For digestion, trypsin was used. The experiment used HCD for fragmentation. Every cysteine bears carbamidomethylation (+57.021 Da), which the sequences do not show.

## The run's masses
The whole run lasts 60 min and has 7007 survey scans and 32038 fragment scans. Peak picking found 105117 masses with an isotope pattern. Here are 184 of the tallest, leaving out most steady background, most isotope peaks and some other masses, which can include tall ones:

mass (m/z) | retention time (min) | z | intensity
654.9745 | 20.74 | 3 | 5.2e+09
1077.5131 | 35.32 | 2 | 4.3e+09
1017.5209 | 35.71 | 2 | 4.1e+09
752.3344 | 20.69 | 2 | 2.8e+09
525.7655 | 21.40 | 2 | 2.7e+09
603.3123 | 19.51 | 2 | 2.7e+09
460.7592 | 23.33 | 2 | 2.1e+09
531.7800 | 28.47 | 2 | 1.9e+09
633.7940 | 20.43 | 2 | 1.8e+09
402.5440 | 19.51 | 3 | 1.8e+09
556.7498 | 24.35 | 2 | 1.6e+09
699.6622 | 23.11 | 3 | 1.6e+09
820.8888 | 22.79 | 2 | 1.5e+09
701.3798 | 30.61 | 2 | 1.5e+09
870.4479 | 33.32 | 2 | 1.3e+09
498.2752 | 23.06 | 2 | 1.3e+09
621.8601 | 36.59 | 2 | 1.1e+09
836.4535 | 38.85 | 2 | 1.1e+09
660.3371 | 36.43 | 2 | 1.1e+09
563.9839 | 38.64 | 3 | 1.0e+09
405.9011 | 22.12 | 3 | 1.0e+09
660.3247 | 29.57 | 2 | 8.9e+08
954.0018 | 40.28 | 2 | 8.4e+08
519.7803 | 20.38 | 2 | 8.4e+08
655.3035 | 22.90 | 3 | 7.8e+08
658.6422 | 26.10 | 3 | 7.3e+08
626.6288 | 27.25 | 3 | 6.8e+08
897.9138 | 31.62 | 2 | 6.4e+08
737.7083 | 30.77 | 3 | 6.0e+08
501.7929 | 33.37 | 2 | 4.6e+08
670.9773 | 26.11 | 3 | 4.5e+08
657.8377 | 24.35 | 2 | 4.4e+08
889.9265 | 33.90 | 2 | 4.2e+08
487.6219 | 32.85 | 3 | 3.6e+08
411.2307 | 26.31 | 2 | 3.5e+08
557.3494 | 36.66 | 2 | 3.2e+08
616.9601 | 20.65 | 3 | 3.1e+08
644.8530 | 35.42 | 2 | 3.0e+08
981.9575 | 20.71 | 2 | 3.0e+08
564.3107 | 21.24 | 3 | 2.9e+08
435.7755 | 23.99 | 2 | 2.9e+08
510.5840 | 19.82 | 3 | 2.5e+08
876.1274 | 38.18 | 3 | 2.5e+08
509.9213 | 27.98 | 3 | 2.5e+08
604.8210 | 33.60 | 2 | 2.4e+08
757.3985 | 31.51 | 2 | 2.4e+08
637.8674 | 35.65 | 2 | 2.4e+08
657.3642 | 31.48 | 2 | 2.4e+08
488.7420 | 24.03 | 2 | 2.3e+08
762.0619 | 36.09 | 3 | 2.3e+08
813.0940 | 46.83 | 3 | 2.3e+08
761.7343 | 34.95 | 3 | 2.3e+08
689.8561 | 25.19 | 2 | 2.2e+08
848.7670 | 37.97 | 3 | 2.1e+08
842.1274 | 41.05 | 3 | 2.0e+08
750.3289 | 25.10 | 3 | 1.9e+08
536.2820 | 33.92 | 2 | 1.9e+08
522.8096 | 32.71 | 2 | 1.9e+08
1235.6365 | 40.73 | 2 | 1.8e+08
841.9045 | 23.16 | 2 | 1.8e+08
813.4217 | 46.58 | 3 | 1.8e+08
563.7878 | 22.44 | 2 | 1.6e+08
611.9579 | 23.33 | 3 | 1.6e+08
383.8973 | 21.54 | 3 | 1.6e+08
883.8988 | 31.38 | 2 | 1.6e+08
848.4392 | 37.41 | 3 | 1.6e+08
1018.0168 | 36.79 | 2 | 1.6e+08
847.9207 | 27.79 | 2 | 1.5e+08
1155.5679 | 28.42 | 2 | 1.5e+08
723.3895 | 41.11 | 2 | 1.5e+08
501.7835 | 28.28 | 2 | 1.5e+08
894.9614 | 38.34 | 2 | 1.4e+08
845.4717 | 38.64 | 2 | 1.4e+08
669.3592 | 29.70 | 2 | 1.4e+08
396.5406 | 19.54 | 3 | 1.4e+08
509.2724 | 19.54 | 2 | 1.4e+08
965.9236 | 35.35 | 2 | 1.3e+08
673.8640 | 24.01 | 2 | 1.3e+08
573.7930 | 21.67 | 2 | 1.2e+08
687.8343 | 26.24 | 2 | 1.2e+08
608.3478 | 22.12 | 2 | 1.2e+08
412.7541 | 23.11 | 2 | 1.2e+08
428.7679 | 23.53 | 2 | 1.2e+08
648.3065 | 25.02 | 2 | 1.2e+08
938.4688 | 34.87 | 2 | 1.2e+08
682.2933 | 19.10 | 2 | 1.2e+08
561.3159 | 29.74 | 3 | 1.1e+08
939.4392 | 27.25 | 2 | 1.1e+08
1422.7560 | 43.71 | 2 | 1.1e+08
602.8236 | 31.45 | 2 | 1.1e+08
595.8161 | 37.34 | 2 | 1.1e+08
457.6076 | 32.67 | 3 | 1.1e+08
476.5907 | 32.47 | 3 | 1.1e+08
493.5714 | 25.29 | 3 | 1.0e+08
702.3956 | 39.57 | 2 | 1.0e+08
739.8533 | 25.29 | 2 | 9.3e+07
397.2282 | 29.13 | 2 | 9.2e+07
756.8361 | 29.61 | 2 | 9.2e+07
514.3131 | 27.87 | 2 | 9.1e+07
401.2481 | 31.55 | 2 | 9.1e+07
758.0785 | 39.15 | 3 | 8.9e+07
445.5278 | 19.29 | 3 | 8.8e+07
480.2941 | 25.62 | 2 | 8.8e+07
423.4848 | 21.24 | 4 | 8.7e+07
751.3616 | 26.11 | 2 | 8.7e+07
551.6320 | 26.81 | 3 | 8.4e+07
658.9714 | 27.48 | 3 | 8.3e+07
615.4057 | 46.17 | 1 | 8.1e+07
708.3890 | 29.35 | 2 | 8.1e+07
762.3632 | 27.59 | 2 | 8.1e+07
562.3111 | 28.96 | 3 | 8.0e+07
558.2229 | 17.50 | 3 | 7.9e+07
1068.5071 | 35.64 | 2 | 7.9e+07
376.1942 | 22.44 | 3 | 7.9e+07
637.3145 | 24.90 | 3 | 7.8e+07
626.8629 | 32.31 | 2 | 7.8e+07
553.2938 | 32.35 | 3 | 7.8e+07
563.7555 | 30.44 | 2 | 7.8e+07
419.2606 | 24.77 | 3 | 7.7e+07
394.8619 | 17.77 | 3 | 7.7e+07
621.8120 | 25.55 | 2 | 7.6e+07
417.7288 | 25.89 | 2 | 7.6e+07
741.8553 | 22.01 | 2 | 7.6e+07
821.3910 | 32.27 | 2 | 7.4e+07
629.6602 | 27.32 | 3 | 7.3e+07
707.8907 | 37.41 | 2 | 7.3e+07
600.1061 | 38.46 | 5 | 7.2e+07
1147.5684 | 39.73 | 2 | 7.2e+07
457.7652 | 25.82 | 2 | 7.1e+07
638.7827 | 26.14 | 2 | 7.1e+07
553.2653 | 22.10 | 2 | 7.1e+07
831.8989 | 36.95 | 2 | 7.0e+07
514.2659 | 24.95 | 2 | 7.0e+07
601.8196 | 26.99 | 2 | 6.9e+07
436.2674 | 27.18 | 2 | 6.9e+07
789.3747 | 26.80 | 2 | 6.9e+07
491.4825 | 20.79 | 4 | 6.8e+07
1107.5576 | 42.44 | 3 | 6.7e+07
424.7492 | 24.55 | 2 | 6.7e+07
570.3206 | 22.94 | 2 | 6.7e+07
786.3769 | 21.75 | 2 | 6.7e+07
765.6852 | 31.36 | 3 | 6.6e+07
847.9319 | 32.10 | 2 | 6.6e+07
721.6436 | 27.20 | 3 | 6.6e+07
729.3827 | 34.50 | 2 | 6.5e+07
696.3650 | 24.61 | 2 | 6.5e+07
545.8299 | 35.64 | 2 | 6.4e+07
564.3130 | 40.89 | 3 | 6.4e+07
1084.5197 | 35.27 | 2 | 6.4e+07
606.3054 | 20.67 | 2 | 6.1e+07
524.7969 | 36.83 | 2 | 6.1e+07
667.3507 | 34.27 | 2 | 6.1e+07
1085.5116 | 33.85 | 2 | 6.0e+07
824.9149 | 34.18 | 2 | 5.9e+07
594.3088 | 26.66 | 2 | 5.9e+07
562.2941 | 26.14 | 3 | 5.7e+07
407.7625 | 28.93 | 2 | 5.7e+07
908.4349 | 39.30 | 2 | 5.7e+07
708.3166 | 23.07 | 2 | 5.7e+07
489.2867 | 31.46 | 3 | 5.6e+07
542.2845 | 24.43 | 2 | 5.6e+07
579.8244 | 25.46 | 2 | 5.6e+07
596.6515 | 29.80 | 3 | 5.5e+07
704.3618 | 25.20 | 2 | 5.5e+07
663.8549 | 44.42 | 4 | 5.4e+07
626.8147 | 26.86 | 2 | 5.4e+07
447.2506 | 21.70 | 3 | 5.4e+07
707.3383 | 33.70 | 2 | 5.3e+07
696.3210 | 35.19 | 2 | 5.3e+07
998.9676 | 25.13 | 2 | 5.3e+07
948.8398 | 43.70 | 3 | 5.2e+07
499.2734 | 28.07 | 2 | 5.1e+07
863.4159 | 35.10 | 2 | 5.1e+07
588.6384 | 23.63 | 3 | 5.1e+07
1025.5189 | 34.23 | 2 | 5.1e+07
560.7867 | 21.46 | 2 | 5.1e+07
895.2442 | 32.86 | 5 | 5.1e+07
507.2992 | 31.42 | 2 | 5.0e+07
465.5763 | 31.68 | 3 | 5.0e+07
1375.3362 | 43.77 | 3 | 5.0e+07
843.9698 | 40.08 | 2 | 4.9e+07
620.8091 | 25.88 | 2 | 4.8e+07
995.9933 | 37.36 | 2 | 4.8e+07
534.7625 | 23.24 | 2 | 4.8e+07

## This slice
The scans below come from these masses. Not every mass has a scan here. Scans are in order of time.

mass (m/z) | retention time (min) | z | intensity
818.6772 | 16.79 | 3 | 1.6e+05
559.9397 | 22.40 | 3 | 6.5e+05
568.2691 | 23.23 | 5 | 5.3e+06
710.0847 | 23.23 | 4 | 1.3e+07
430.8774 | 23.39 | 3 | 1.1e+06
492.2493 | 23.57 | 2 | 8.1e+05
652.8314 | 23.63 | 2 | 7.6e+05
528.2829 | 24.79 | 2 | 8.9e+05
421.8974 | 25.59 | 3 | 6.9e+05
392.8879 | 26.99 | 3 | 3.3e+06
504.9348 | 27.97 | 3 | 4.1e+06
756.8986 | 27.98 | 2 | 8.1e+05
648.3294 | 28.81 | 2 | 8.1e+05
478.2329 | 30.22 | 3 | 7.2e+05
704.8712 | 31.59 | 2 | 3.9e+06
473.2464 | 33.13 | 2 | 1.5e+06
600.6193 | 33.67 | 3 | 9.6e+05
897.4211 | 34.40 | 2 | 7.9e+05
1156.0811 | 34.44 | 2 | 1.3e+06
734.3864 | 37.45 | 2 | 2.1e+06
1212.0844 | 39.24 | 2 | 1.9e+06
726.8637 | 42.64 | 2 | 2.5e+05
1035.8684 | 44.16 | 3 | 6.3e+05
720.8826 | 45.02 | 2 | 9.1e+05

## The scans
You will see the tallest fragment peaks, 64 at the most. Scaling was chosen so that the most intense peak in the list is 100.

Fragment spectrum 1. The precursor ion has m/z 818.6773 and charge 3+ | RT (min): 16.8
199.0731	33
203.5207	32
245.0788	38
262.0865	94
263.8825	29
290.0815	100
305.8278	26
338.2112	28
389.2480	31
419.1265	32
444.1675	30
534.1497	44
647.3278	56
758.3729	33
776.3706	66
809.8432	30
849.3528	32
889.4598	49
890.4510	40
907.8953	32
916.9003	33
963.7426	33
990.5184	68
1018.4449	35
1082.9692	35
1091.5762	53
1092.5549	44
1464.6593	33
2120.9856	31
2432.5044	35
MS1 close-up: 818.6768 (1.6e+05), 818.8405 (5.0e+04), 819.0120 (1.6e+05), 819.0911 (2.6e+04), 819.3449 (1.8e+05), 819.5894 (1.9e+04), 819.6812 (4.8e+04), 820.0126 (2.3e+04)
Fragment assignments: b2 290.0815, a2 262.0865, y8 990.5184, y6 776.3706, y5 647.3278, y9 1091.5762, y7 889.4598, b4 534.1497, y17^2 1018.4449, y18^2 1082.9692, y15-17^2 916.9003, y12 1464.6593, y6-18 758.3729, b3 419.1265, y3 389.2480
Best match: CEEDAQQEDEETTIEEENKK
Probability correct: 99%

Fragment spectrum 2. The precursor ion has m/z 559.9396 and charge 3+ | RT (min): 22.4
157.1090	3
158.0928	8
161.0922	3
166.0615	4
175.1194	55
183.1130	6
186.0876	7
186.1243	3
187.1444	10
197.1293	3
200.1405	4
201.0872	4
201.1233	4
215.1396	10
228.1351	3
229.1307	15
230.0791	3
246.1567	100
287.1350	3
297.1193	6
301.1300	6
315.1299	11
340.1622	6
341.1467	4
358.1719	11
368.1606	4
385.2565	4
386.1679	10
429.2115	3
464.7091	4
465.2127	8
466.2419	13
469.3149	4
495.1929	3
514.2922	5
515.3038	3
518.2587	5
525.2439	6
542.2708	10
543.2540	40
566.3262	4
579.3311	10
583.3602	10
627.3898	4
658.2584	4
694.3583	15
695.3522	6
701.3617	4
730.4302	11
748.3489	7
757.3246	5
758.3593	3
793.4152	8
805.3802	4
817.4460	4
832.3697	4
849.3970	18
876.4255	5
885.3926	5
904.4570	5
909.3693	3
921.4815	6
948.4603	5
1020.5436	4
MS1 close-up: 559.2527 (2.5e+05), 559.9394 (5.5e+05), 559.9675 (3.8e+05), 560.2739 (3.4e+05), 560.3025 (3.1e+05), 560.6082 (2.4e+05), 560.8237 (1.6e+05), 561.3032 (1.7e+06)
Fragment assignments: y1 175.1194, y5 694.3583, y3 466.2419, y4 579.3311, y1-17 158.0928, y6 793.4152, y7 921.4815, y7-17 904.4570, b8 885.3926, b7 757.3246, y8 1020.5436, b6 658.2584, y1-18 157.1090
Best match: YNDGHAVQVDIYQR
Probability correct: 99%
Looks chimeric with: KGVAINFVTNDDKEK/3 at m/z 559.97, with b2 186.1243, b5 469.3149, b6 583.3602, b7 730.4302, y6 748.3489, y7 849.3970, y8 948.4603

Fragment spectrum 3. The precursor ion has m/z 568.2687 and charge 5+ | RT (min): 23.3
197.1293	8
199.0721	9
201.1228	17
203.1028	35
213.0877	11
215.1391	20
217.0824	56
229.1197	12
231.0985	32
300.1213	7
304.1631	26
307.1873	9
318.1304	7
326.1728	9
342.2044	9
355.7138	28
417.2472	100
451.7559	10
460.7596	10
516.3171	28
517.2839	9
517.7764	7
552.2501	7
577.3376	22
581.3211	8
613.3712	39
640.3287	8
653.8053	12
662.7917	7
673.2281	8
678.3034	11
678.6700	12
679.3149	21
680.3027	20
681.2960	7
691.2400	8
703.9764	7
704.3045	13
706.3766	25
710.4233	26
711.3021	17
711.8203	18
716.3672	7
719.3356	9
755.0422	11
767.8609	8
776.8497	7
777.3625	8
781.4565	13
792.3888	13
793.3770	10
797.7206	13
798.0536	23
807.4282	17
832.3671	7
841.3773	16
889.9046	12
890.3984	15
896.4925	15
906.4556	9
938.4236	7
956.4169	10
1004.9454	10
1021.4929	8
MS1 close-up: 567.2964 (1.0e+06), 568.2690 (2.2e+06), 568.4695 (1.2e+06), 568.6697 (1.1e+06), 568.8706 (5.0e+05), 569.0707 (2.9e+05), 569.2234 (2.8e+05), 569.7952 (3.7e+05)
Fragment assignments: y3 417.2472, b2 217.0824, y5 613.3712, ET-28 internal 203.1028, ET internal 231.0985, y4 516.3171, y6^2 355.7138, y2 304.1631, y6 710.4233, y20^3 iso1 798.0536, DL-28 internal 201.1228, y8 896.4925, y20^3 797.7206, y7 781.4565, DL internal 229.1197, y17^3 678.6700, ET-18 internal 213.0877, LDL internal 342.2044, y9^2 517.2839, b2-18 199.0721, y5^2 307.1873, PV internal 197.1293, y16^3 640.3287, y10^2 581.3211, b6-18 673.2281, b6 691.2400, b3-18 300.1213, b3 318.1304, y18^3 716.3672
Best match: SETEEDLDLERDEDKHDAPPVIER
Probability correct: 99%

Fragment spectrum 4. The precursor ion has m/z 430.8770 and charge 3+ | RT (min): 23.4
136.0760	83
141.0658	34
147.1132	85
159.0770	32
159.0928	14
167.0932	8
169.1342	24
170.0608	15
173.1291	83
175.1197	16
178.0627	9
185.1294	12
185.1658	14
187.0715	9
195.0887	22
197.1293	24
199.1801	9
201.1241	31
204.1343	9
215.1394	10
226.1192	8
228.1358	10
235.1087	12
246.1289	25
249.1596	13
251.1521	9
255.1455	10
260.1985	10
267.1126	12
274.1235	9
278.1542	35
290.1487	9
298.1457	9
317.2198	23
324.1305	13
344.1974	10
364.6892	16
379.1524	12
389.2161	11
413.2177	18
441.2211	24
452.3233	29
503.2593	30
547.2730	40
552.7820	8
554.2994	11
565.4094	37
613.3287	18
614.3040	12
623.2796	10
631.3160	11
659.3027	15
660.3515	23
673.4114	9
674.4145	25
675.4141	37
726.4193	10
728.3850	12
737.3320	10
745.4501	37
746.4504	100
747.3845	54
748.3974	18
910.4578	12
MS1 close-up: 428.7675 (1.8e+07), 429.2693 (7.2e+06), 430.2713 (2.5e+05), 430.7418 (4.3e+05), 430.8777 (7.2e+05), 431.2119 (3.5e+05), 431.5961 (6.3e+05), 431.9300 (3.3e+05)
Fragment assignments: y1 147.1132, Y immonium 136.0760, y2 278.1542, a2 159.0770, y3 441.2211, EGH internal 324.1305, y7 910.4578, y4 554.2994, b6 623.2796, b7 737.3320, b2 187.0715, y9^2 552.7820
Best match: GEGHELNLYMK
Probability correct: 99%
Looks chimeric with: KPILIPQNVDR/3 at m/z 431.60, with y1 175.1197, y2 290.1487, y3 389.2161, b4 452.3233, y4 503.2593, b5 565.4094, y5 631.3160

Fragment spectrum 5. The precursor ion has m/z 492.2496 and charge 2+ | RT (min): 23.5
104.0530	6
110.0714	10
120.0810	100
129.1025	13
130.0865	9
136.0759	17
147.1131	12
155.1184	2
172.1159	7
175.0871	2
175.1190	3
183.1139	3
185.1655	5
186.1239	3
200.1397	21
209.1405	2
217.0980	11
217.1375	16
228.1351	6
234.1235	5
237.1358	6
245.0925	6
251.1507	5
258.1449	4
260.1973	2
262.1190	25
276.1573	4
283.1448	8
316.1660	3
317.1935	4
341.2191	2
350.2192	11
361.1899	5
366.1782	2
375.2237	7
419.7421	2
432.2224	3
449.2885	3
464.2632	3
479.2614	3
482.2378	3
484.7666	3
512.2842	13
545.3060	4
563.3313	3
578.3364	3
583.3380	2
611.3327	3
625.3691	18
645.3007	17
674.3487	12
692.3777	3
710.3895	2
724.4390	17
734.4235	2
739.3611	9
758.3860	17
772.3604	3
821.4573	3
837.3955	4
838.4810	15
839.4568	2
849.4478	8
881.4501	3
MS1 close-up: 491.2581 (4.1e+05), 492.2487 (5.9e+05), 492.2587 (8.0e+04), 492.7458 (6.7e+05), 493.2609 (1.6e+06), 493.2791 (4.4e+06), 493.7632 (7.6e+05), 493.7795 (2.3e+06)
Fragment assignments: Y immonium 136.0759, a2 217.1375, y1-18 129.1025, y1 147.1131, y6 739.3611, y1-17 130.0865, M immonium 104.0530, b7 837.3955, y2 260.1973
Best match: MISYDNLK
Probability correct: 90%

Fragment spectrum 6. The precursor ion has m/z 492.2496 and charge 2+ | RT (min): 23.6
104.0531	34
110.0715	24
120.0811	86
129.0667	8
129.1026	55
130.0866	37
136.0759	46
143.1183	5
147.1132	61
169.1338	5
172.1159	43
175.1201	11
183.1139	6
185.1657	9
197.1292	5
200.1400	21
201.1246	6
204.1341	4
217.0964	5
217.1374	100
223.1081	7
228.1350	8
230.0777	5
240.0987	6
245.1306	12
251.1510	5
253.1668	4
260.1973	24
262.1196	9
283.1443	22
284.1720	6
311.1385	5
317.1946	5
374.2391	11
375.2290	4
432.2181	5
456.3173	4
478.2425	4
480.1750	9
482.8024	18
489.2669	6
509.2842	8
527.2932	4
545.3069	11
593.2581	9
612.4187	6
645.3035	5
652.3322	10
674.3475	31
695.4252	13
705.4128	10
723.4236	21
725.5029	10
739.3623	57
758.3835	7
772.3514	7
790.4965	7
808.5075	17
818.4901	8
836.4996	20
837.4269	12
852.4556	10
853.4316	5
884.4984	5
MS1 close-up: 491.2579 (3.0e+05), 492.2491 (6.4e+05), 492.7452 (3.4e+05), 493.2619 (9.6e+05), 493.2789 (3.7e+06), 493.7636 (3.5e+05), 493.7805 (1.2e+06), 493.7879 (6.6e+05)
The same precursor as scan 5 and at about the same time. Shared peaks include that scan's y1, y2 and y6.
Fragment assignments: a2 217.1374, y1 147.1132, y6 739.3623, y1-18 129.1026, Y immonium 136.0759, y1-17 130.0866, M immonium 104.0531, y2 260.1973, b2 245.1306, y3 374.2391, y7 852.4556, y5 652.3322, SYDN internal 480.1750, y4 489.2669
Best match: MISYDNLK
Probability correct: 99%

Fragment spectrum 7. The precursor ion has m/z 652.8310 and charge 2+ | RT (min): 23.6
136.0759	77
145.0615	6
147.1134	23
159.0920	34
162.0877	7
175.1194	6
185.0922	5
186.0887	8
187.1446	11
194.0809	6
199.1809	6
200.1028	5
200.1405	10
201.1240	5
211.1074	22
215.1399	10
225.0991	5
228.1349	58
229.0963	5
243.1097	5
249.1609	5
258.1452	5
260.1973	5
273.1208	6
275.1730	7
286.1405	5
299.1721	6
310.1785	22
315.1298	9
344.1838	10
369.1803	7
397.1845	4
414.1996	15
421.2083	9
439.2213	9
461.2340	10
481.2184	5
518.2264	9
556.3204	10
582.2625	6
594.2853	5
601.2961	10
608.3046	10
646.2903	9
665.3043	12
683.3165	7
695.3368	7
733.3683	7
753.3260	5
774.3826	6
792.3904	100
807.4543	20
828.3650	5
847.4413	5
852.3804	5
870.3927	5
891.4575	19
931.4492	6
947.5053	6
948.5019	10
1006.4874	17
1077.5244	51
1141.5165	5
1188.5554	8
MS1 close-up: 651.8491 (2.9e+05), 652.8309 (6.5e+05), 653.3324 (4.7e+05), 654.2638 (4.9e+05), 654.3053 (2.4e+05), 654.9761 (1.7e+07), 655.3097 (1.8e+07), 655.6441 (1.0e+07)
Fragment assignments: y7 792.3904, b2 228.1349, y10 1077.5244, y1 147.1134, b2-17 211.1074, y8 891.4575, y9 1006.4874, b4 414.1996, y5 608.3046, y4 461.2340, a2 200.1405, PSFGE internal 518.2264, QAD internal 315.1298, y11-17 1188.5554, y2 275.1730, y6 695.3368, b3 299.1721, y7-18 774.3826, PS internal 185.0922, ADV internal 286.1405, y11-18^2 594.2853, y2-17 258.1452, QA internal 200.1028, b11-17 1141.5165
Best match: VQADVPSFGEQK
Probability correct: 99%

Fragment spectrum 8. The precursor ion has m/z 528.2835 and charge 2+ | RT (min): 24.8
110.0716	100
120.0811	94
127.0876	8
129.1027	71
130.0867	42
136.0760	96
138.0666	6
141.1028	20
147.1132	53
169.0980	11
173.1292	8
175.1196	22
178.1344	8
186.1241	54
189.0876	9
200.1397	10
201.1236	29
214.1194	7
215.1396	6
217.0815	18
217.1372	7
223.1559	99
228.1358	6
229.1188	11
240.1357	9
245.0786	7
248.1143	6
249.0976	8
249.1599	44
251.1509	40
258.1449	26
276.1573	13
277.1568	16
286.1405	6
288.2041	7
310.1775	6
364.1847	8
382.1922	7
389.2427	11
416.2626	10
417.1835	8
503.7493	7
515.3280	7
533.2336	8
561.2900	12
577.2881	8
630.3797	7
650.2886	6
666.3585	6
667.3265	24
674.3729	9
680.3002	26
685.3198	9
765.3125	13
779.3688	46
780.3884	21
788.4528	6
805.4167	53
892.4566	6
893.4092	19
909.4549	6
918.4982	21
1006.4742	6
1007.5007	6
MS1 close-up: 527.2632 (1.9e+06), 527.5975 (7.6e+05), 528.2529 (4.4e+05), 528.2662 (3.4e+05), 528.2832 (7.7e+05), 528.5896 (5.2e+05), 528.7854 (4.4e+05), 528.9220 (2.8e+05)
Fragment assignments: H immonium 110.0716, a2 223.1559, y1-18 129.1027, y1 147.1132, y7 805.4167, y1-17 130.0867, b2 251.1509, y2-18 258.1449, b6 667.3265, y8 918.4982, y2 276.1573, y5 561.2900, y3 389.2427, y6 674.3729, b3-18 364.1847, MLGD internal 417.1835, b3 382.1922, b8 909.4549, LGD internal 286.1405
Best match: HIMLGDLEK
Probability correct: 99%

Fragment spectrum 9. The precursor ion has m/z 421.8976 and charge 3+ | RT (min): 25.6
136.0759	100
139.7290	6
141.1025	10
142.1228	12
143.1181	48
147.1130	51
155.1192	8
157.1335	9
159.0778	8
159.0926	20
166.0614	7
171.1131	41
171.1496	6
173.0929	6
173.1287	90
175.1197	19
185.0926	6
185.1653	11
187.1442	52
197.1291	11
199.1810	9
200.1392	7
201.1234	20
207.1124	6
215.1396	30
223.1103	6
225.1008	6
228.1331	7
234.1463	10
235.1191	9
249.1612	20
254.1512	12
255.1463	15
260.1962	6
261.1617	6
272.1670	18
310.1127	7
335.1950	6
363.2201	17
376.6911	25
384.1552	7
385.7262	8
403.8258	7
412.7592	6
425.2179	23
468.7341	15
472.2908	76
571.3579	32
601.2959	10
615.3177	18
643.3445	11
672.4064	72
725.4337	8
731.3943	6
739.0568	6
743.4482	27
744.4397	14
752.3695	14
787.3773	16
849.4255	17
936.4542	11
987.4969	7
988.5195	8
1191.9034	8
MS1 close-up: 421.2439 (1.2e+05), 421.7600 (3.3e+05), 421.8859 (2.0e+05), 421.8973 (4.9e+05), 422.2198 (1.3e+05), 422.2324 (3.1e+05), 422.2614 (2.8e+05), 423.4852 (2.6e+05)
Fragment assignments: Y immonium 136.0759, a2 187.1442, y1 147.1130, b2 215.1396, y6^2 376.6911, y7^2 425.2179, y5 615.3177, y7 849.4255, y8^2 468.7341, y6 752.3695, y8 936.4542, b2-18 197.1291, y2 234.1463
Best match: ITLSPHYAFSK
Probability correct: 99%
Looks chimeric with: VATVSLPR/2 at m/z 421.76, with b2 171.1131, y1 175.1197, y4 472.2908, y5 571.3579, y6 672.4064, y7 743.4482

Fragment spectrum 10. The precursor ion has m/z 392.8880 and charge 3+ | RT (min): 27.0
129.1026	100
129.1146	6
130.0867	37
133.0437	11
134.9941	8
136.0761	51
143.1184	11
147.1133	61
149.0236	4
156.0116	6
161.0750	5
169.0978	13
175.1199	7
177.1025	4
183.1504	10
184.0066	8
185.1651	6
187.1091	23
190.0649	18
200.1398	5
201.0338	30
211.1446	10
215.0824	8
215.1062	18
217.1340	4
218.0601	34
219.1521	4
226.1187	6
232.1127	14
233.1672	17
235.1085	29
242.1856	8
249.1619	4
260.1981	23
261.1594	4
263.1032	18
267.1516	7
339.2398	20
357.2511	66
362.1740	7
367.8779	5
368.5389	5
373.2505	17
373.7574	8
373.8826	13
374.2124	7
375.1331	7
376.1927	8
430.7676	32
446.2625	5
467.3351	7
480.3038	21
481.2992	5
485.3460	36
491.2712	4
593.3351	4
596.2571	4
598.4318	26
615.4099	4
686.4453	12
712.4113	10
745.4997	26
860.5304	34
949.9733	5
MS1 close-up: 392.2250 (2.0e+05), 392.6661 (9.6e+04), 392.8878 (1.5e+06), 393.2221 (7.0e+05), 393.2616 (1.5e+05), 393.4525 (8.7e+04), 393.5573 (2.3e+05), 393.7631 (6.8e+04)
Fragment assignments: y1-18 129.1026, y3 357.2511, y1 147.1133, y1-17 130.0867, y4 485.3460, y7 860.5304, b2 218.0601, y7^2 430.7676, DF-28 internal 235.1085, y6 745.4997, y5 598.4318, y2 260.1981, y8^2 480.3038, y3-18 339.2398, a2 190.0649, DF internal 263.1032, y6^2 373.2505, FI-28 internal 233.1672, y9^3 373.8826, C(cam) immonium 133.0437, PL internal 211.1446, PL-28 internal 183.1504, y2-18 242.1856, CVD internal 375.1331, VDF internal 362.1740, y4-18 467.3351, FI internal 261.1594
Best match: GCVDFIKPLK
Probability correct: 99%

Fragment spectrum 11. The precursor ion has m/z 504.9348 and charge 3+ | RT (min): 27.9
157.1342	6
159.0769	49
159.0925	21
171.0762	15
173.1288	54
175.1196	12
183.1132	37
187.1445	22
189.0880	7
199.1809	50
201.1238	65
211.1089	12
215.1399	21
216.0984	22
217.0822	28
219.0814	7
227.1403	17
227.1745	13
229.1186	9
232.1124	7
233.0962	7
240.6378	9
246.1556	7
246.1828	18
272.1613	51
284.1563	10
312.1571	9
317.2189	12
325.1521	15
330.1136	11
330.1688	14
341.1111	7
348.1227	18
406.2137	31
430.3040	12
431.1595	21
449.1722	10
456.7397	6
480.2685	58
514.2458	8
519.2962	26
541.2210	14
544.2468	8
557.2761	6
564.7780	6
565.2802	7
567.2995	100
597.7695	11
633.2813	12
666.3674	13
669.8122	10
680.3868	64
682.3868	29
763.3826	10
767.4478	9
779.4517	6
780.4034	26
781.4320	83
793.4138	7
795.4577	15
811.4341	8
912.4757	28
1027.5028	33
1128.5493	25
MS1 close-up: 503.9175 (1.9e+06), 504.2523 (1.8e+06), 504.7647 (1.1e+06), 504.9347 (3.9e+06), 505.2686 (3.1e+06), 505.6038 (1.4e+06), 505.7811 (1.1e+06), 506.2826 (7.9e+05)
Fragment assignments: y5 567.2995, y7 781.4320, IS internal 201.1238, y6 680.3868, y4 480.2685, IS-28 internal 173.1288, b3 272.1613, LI-28 internal 199.1809, b2 159.0769, IS-18 internal 183.1132, y9 1027.5028, y8 912.4757, TD internal 217.0822, y10 1128.5493, IT-28 internal 187.1445, IT internal 215.1399, TDM internal 348.1227, ITD internal 330.1688, LI internal 227.1745, y1 175.1196, TDM-18 internal 330.1136, TDMT internal 449.1722, y5^2 284.1563, ITD-18 internal 312.1571, y4^2 240.6378, MT internal 233.0962, TD-28 internal 189.0880, y2 246.1556, y10^2 iso1 565.2802, y8^2 456.7397, y10^2 564.7780
Best match: SALITDMTISPHAR
Probability correct: 99%

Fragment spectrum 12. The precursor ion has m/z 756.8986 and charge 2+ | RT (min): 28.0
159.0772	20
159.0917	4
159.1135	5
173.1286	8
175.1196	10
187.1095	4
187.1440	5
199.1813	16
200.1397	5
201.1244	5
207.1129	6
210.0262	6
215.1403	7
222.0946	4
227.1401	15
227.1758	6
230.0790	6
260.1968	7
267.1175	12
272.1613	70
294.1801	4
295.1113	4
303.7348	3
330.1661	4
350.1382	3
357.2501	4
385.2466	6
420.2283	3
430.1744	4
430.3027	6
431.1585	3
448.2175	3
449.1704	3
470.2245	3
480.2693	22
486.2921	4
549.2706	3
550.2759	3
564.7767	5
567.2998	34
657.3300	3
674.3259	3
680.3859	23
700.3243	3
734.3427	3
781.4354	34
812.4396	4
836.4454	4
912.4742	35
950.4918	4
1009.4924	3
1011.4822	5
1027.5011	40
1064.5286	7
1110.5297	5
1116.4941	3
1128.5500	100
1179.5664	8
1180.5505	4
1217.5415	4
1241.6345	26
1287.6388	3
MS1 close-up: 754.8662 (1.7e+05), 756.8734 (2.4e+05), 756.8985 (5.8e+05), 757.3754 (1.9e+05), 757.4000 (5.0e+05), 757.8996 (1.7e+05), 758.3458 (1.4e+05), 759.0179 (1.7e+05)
Same neutral mass as scan 11, in a different charge state and at about the same time. Shared peaks include that scan's y4, y5, y6, y7, y8, y9, y10 and y10^2.
Fragment assignments: y10 1128.5500, b3 272.1613, y9 1027.5011, y8 912.4742, y5 567.2998, y7 781.4354, y11 1241.6345, y6 680.3859, y4 480.2693, b2 159.0772, LI-28 internal 199.1813, y1 175.1196, IS-28 internal 173.1286, IT internal 215.1403, b4 385.2466, LI internal 227.1758, IS internal 201.1244, IT-28 internal 187.1440, y10^2 564.7767, y10-18 1110.5297, b5 486.2921, ITD internal 330.1661, a4 357.2501, y9-18 1009.4924, y5-17 550.2759, TDMT internal 449.1704
Best match: SALITDMTISPHAR
Probability correct: 99%

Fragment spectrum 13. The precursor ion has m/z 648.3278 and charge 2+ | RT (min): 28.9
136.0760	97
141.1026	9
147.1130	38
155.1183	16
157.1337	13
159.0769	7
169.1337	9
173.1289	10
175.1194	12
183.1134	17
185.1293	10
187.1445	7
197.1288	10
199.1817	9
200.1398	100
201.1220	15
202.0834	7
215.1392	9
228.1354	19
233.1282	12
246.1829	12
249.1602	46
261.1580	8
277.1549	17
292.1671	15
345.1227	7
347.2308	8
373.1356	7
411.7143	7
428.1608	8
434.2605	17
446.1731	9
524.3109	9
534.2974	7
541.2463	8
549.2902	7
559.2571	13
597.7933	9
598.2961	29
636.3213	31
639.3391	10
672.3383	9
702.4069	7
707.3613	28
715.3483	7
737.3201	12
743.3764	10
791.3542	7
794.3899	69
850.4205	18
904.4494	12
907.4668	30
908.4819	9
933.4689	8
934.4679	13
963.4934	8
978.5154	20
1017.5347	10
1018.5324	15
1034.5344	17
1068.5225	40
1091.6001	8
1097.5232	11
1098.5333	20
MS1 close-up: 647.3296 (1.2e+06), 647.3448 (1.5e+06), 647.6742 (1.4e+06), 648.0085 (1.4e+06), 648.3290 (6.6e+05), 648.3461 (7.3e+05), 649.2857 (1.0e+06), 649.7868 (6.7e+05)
Fragment assignments: a2 200.1398, Y immonium 136.0760, y9 1068.5225, y1 147.1130, b2 228.1354, y7-17 850.4205, y5 639.3391, y4 524.3109, y8-18 963.4934
Best match: NISNDIDTYIK
Probability correct: 90%
Looks chimeric with: YKPSCTILALSASDSTVK/3 at m/z 647.67, with y2 246.1829, b2 292.1671, y3 347.2308, y4 434.2605, y5 549.2902, y6 636.3213, y7 707.3613, y8 794.3899, y10 978.5154, b9 1034.5344, y11 1091.6001

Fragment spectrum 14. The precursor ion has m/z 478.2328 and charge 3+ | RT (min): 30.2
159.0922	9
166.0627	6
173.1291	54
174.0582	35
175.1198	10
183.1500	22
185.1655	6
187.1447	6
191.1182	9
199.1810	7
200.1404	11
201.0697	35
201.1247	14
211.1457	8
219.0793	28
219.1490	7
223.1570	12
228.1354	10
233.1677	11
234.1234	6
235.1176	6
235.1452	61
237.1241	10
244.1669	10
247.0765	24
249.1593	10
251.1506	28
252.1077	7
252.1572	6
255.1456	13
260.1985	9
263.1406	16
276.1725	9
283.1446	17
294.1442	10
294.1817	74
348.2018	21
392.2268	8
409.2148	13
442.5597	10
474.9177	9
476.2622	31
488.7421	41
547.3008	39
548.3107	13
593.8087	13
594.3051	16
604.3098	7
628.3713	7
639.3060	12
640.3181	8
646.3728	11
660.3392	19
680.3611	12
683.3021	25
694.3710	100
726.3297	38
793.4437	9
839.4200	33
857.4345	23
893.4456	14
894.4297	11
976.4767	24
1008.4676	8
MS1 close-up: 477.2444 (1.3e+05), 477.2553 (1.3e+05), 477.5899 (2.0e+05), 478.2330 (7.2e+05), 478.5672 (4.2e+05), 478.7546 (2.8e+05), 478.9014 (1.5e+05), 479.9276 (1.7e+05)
Fragment assignments: y2 294.1817, y8^2 488.7421, y6 726.3297, y7 839.4200, a2 219.0793, y8 976.4767, b2 247.0765, PLH internal 348.2018, y10^2 iso1 594.3051, y3 409.2148, y10^2 593.8087, y5 639.3060, y2-18 276.1725
Best match: MDPLHLSTEDFK
Probability correct: 99%

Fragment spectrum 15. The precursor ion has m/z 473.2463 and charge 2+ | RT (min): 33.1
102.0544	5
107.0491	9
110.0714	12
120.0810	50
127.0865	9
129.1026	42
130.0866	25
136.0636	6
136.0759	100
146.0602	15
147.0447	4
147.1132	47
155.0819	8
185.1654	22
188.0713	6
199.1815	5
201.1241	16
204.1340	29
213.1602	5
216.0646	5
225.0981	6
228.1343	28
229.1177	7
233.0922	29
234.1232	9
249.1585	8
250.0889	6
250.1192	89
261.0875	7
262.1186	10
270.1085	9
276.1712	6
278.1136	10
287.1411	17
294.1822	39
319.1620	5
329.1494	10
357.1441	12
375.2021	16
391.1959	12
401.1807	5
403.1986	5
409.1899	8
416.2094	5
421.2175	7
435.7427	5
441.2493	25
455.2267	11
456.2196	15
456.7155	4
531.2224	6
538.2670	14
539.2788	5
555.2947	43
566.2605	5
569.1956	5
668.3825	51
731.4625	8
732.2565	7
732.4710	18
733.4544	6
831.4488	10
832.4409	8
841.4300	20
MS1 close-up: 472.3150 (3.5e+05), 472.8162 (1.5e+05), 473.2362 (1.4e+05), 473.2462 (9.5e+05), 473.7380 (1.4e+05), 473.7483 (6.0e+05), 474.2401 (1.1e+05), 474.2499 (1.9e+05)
Fragment assignments: Y immonium 136.0759, a2 250.1192, y5 668.3825, F immonium 120.0810, y1 147.1132, y4 555.2947, y1-18 129.1026, y2 294.1822, LN internal 228.1343, y3 441.2493, y1-17 130.0866, LNF internal 375.2021, y4-17 538.2670, b3 391.1959, b2 278.1136, NF internal 262.1186, y6 831.4488, NF-28 internal 234.1232, NFF internal 409.1899, b2-17 261.0875, y2-18 276.1712
Best match: NYLNFFK
Probability correct: 99%

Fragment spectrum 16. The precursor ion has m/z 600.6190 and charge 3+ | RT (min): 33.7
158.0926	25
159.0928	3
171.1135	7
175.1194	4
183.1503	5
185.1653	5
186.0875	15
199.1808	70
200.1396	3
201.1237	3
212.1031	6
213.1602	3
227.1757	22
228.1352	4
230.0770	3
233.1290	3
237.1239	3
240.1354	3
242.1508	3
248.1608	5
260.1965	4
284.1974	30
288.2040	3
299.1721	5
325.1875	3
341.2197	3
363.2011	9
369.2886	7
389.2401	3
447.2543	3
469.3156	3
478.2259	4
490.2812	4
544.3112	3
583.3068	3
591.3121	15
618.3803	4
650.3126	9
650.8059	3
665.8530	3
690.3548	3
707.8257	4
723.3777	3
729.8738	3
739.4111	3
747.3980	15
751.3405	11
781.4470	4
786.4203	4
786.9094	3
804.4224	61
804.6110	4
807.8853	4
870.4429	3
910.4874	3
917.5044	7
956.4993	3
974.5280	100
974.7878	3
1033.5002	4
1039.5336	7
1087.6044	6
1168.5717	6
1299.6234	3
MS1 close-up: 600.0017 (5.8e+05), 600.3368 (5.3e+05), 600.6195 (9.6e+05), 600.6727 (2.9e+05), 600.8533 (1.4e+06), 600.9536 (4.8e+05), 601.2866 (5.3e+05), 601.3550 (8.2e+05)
Fragment assignments: a2 158.0926, b2 186.0875, y12^2 751.3405, y10^2 650.3126, y8 1039.5336, y9 1168.5717, y2 248.1608, b3 299.1721, y13^2 807.8853, y11^2 707.8257, y5 618.3803, y6 781.4470, y7 910.4874, y10 1299.6234
Best match: NAISDMEEEYKELTK
Probability correct: 99%
Looks chimeric with: IIGLGGVLDTSR/2 at m/z 600.85, with y1 175.1194, b2 227.1757, b3 284.1974, y3 363.2011, y4 478.2259, y5 591.3121, y7 747.3980, y8 804.4224, y9 917.5044, y10 974.5280

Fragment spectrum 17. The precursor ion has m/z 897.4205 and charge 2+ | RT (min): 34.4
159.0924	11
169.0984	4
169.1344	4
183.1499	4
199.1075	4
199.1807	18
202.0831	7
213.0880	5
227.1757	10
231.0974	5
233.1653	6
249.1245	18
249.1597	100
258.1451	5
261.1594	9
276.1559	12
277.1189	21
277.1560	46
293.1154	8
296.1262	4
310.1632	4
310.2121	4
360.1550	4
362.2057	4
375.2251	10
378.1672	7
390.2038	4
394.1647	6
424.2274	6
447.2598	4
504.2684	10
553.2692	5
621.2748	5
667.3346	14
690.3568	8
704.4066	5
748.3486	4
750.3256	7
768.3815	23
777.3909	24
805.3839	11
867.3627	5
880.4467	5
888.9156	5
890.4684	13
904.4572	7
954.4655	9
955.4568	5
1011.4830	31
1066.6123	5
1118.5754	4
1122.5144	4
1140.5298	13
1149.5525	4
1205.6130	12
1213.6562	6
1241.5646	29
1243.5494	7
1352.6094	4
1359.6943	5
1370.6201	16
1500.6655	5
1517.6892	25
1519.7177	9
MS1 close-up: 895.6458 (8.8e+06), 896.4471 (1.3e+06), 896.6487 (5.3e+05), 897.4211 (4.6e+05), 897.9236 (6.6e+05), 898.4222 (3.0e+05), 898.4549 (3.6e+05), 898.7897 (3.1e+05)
Fragment assignments: a2 249.1597, b2 277.1560, y8 1011.4830, y10 1241.5646, y12 1517.6892, y6 768.3815, FE internal 277.1189, FE-28 internal 249.1245, y11 1370.6201, y5 667.3346, y9 1140.5298, y2 276.1559, W immonium 159.0924, y3 375.2251, y4 504.2684, y7 954.4655, IF internal 261.1594, YE internal 293.1154, FET internal 378.1672, IF-28 internal 233.1653, b3 424.2274, TYE internal 394.1647, prec-17^2 888.9156, b4 553.2692, b12-18 1500.6655, y2-18 258.1451, ET-18 internal 213.0880, ET internal 231.0974, FET-18 internal 360.1550, y11-18 1352.6094, y9-18 1122.5144, IFE internal 390.2038
Best match: YIFETEGWTYEVEK
Probability correct: 99%

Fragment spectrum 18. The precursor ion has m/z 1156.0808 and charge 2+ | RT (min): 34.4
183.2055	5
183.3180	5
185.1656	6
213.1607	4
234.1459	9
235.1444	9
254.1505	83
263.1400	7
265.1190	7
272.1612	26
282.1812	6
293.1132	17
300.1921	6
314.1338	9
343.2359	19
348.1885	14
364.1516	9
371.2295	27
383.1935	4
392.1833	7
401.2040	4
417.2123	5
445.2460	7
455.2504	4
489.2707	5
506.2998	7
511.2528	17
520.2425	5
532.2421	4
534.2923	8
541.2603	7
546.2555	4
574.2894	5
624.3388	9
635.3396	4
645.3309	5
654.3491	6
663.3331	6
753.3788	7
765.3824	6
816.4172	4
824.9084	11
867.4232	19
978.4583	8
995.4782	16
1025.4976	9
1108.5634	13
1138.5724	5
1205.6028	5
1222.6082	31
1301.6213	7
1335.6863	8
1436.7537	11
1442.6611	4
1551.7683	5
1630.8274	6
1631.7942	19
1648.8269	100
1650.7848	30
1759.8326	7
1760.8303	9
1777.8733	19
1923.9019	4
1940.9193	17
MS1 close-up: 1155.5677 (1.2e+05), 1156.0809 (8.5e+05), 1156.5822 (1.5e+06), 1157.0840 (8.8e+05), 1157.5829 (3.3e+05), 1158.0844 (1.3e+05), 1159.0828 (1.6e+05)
Fragment assignments: y14 1648.8269, b3-18 254.1505, y10 1222.6082, b4 371.2295, b3 272.1612, y14-17 1631.7942, y15 1777.8733, y7 867.4232, a4 343.2359, y16 1940.9193, y4 511.2528, YE internal 293.1132, y8 995.4782, y3 348.1885, y9 1108.5634, y12 1436.7537, y14^2 824.9084, VY-28 internal 235.1444, y15-17 1760.8303, PDT internal 314.1338, y5 624.3388, y2 234.1459, y8-17 978.4583, b5 534.2923, y11 1335.6863, y6 753.3788, a5 506.2998, VYE internal 392.1833, PDTIN internal 541.2603, VY internal 263.1400, YE-28 internal 265.1190, y15-18 1759.8326, PDTINL internal 654.3491, SLV internal 300.1921, y14-18 1630.8274, SLV-18 internal 282.1812, b6 663.3331, LV-28 internal 185.1656, y13 1551.7683, NELY internal 520.2425, b6-18 645.3309, y16-17 1923.9019, a6 635.3396, LV internal 213.1607
Best match: ASLVYEPDTINLQNELYNSK
Probability correct: 99%

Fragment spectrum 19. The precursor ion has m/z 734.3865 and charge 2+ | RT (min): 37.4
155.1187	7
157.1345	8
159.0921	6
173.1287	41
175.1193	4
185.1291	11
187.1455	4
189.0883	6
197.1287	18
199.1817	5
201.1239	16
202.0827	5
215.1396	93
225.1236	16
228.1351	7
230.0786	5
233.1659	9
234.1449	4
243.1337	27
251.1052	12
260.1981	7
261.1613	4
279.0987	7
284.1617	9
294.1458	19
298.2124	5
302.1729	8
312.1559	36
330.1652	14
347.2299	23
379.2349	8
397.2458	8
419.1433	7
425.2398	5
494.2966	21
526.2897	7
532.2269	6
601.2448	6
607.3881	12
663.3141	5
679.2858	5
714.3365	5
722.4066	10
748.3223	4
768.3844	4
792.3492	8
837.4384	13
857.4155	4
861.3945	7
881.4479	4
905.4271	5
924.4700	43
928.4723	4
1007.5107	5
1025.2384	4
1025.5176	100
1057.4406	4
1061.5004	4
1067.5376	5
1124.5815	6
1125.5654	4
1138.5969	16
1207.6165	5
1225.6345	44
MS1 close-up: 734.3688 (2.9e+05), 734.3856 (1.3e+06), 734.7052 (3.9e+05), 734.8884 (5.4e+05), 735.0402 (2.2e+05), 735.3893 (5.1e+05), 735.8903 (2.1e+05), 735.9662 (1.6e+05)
Fragment assignments: y9 1025.5176, a2 215.1396, y11 1225.6345, y8 924.4700, LS-28 internal 173.1287, b3-18 312.1559, b2 243.1337, y3 347.2299, y4 494.2966, y10 1138.5969, b2-18 225.1236, LS internal 201.1239, b3 330.1652, y7 837.4384, y5 607.3881, y6 722.4066, IF-28 internal 233.1659, a3 302.1729, y2 260.1981, TSDD internal 419.1433, b8 861.3945, b5-18 526.2897, TS internal 189.0883, y11-18 1207.6165, y9-18 1007.5107, b4-18 425.2398, IF internal 261.1613
Best match: ELSITSDDIFSLK
Probability correct: 99%

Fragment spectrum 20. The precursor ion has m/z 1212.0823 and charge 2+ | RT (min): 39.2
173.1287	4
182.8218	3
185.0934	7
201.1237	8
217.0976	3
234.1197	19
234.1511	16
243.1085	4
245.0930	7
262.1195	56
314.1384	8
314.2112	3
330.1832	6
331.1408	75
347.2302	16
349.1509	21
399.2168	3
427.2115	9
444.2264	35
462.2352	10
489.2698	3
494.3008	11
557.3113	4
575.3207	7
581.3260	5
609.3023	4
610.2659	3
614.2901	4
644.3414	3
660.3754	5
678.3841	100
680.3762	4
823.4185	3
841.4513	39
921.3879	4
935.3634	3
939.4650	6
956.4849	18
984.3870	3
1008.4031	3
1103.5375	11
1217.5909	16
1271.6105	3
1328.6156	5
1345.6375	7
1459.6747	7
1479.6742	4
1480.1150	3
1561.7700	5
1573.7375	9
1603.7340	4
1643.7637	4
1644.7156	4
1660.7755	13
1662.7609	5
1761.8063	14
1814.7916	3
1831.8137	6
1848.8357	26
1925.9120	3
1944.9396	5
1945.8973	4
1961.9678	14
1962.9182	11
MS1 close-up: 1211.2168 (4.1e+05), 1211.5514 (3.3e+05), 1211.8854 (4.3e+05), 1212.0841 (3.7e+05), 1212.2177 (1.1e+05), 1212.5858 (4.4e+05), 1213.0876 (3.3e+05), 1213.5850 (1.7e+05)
Fragment assignments: y6 678.3841, b3-18 331.1408, b2 262.1195, y7 841.4513, b4-18 444.2264, y16 1848.8357, b3 349.1509, a2 234.1197, y8 956.4849, y10 1217.5909, y3 347.2302, y15 1761.8063, y14 1660.7755, y4 494.3008, y9 1103.5375, b4 462.2352, y13 1573.7375, SI internal 201.1237, y11 1345.6375, PS internal 185.0934, y12 1459.6747, b2-17 245.0930, b5 575.3207, y16-17 1831.8137, y5 581.3260, y6-18 660.3754, y11-17 1328.6156, y14-17 1643.7637, y10^2 609.3023, SI-28 internal 173.1287, b5-18 557.3113, NQ internal 243.1085, y7-18 823.4185, SIL internal 314.2112, b6-18 644.3414
Best match: NFSILSTSNNQNFDYPSFLSK
Probability correct: 99%

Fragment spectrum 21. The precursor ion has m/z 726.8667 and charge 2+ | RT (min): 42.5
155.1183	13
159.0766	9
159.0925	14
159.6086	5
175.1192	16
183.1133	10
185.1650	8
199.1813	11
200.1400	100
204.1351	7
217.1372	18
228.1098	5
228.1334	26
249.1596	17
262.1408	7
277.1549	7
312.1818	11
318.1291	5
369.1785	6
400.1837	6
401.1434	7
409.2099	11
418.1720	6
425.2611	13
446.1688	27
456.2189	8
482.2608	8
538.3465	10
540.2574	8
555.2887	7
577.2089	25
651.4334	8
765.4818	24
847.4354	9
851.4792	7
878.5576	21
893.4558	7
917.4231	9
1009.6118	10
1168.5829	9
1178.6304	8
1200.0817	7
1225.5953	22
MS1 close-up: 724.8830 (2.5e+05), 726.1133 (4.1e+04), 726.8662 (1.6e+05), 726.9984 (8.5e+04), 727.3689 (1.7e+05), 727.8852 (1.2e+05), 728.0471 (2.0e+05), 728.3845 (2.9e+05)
Fragment assignments: a2 200.1400, b2 228.1334, y10 1225.5953, W immonium 159.0925, y3 409.2099, y9 1168.5829, y4 540.2574, y2 262.1408, b4 400.1837
Best match: NIGDITIWMFDK
Probability correct: 99%

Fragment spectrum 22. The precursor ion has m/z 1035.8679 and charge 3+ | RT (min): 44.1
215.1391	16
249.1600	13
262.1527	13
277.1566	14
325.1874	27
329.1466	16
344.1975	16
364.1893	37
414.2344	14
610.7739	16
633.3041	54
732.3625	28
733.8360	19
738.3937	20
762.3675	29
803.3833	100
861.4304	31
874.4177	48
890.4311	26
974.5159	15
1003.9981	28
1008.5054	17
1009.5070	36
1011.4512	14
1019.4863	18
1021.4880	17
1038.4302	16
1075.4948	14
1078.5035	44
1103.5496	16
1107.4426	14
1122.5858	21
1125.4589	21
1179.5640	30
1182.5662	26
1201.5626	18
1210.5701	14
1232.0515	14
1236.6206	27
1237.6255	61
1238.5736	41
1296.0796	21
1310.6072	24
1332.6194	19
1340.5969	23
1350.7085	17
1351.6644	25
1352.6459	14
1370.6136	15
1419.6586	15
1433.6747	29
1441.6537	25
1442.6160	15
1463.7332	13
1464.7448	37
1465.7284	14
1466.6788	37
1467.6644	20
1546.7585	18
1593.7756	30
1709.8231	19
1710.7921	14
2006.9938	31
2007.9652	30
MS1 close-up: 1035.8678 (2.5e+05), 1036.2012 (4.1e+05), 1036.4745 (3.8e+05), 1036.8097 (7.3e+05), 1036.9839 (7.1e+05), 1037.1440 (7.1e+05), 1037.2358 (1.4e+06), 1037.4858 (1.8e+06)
Fragment assignments: y7 861.4304, y17 2006.9938, y12 1433.6747, y6 762.3675, y17^2 1003.9981, y14 1709.8231, y11 1332.6194, y13 1546.7585, y10-17 1201.5626, y9 1103.5496, b3-18 344.1975, b2 215.1391, y8 974.5159
Best match: LTFPVQWNLPSIYLTNDEIVEDENKK
Probability correct: 90%
Looks chimeric with: YRGDQDATMSILDISMMTGFAPDTDDLK/3 at m/z 1036.47, with y7 803.3833, y8 874.4177, y9 1021.4880, b9 1038.4302, y10 1078.5035, b10 1125.4589

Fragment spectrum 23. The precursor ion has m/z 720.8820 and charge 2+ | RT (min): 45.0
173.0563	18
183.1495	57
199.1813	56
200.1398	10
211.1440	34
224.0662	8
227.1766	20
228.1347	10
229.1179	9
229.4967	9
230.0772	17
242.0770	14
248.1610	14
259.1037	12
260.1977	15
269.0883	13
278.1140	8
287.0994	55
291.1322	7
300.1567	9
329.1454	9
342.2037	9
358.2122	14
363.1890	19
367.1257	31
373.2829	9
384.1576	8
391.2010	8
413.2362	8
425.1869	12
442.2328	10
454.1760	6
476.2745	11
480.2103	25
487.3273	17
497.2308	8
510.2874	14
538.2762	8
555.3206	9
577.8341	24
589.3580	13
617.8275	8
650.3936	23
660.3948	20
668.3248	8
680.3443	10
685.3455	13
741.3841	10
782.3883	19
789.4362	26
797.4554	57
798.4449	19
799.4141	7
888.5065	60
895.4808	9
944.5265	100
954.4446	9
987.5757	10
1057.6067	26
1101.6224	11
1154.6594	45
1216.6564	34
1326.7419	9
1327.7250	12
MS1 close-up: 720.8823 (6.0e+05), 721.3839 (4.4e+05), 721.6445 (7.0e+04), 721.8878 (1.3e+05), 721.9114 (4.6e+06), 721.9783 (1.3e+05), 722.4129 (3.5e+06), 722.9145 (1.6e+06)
Fragment assignments: y7 944.5265, y6 797.4554, PL-28 internal 183.1495, IL-28 internal 199.1813, b3 287.0994, y9 1154.6594, PL internal 211.1440, b4-17 367.1257, y8 1057.6067, b5-17 480.2103, y9^2 577.8341, y5 650.3936, IL internal 227.1766, PLFFYN internal 782.3883, b2 173.0563, y4 487.3273, y2 260.1977, PLF internal 358.2122, b3-18 269.0883, a3 259.1037, NI-28 internal 200.1398, NI internal 228.1347, b8 954.4446, y3 373.2829, YN internal 278.1140, b5 497.2308, YNI internal 391.2010, b4 384.1576
Best match: N[Deamidated]GNPLFFYNILK
Probability correct: 90%

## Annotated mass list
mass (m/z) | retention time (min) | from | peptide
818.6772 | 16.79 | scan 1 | CEEDAQQEDEETTIEEENKK
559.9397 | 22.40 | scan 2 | YNDGHAVQVDIYQR
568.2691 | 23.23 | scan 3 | SETEEDLDLERDEDKHDAPPVIER
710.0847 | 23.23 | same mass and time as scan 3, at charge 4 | SETEEDLDLERDEDKHDAPPVIER
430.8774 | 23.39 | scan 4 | GEGHELNLYMK
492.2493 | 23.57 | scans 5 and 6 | MISYDNLK
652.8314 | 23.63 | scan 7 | VQADVPSFGEQK
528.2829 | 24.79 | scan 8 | HIMLGDLEK
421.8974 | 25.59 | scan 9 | ITLSPHYAFSK
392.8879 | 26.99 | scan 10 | GCVDFIKPLK
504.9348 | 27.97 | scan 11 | SALITDMTISPHAR
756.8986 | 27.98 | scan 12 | SALITDMTISPHAR
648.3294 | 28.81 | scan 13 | NISNDIDTYIK
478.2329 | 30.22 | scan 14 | MDPLHLSTEDFK
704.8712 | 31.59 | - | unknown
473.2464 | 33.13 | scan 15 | NYLNFFK
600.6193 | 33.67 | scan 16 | NAISDMEEEYKELTK
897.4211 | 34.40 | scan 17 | YIFETEGWTYEVEK
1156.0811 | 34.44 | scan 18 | ASLVYEPDTINLQNELYNSK
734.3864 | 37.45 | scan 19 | ELSITSDDIFSLK
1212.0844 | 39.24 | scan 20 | NFSILSTSNNQNFDYPSFLSK
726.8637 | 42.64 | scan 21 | NIGDITIWMFDK
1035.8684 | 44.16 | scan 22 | LTFPVQWNLPSIYLTNDEIVEDENKK
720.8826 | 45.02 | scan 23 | N[Deamidated]GNPLFFYNILK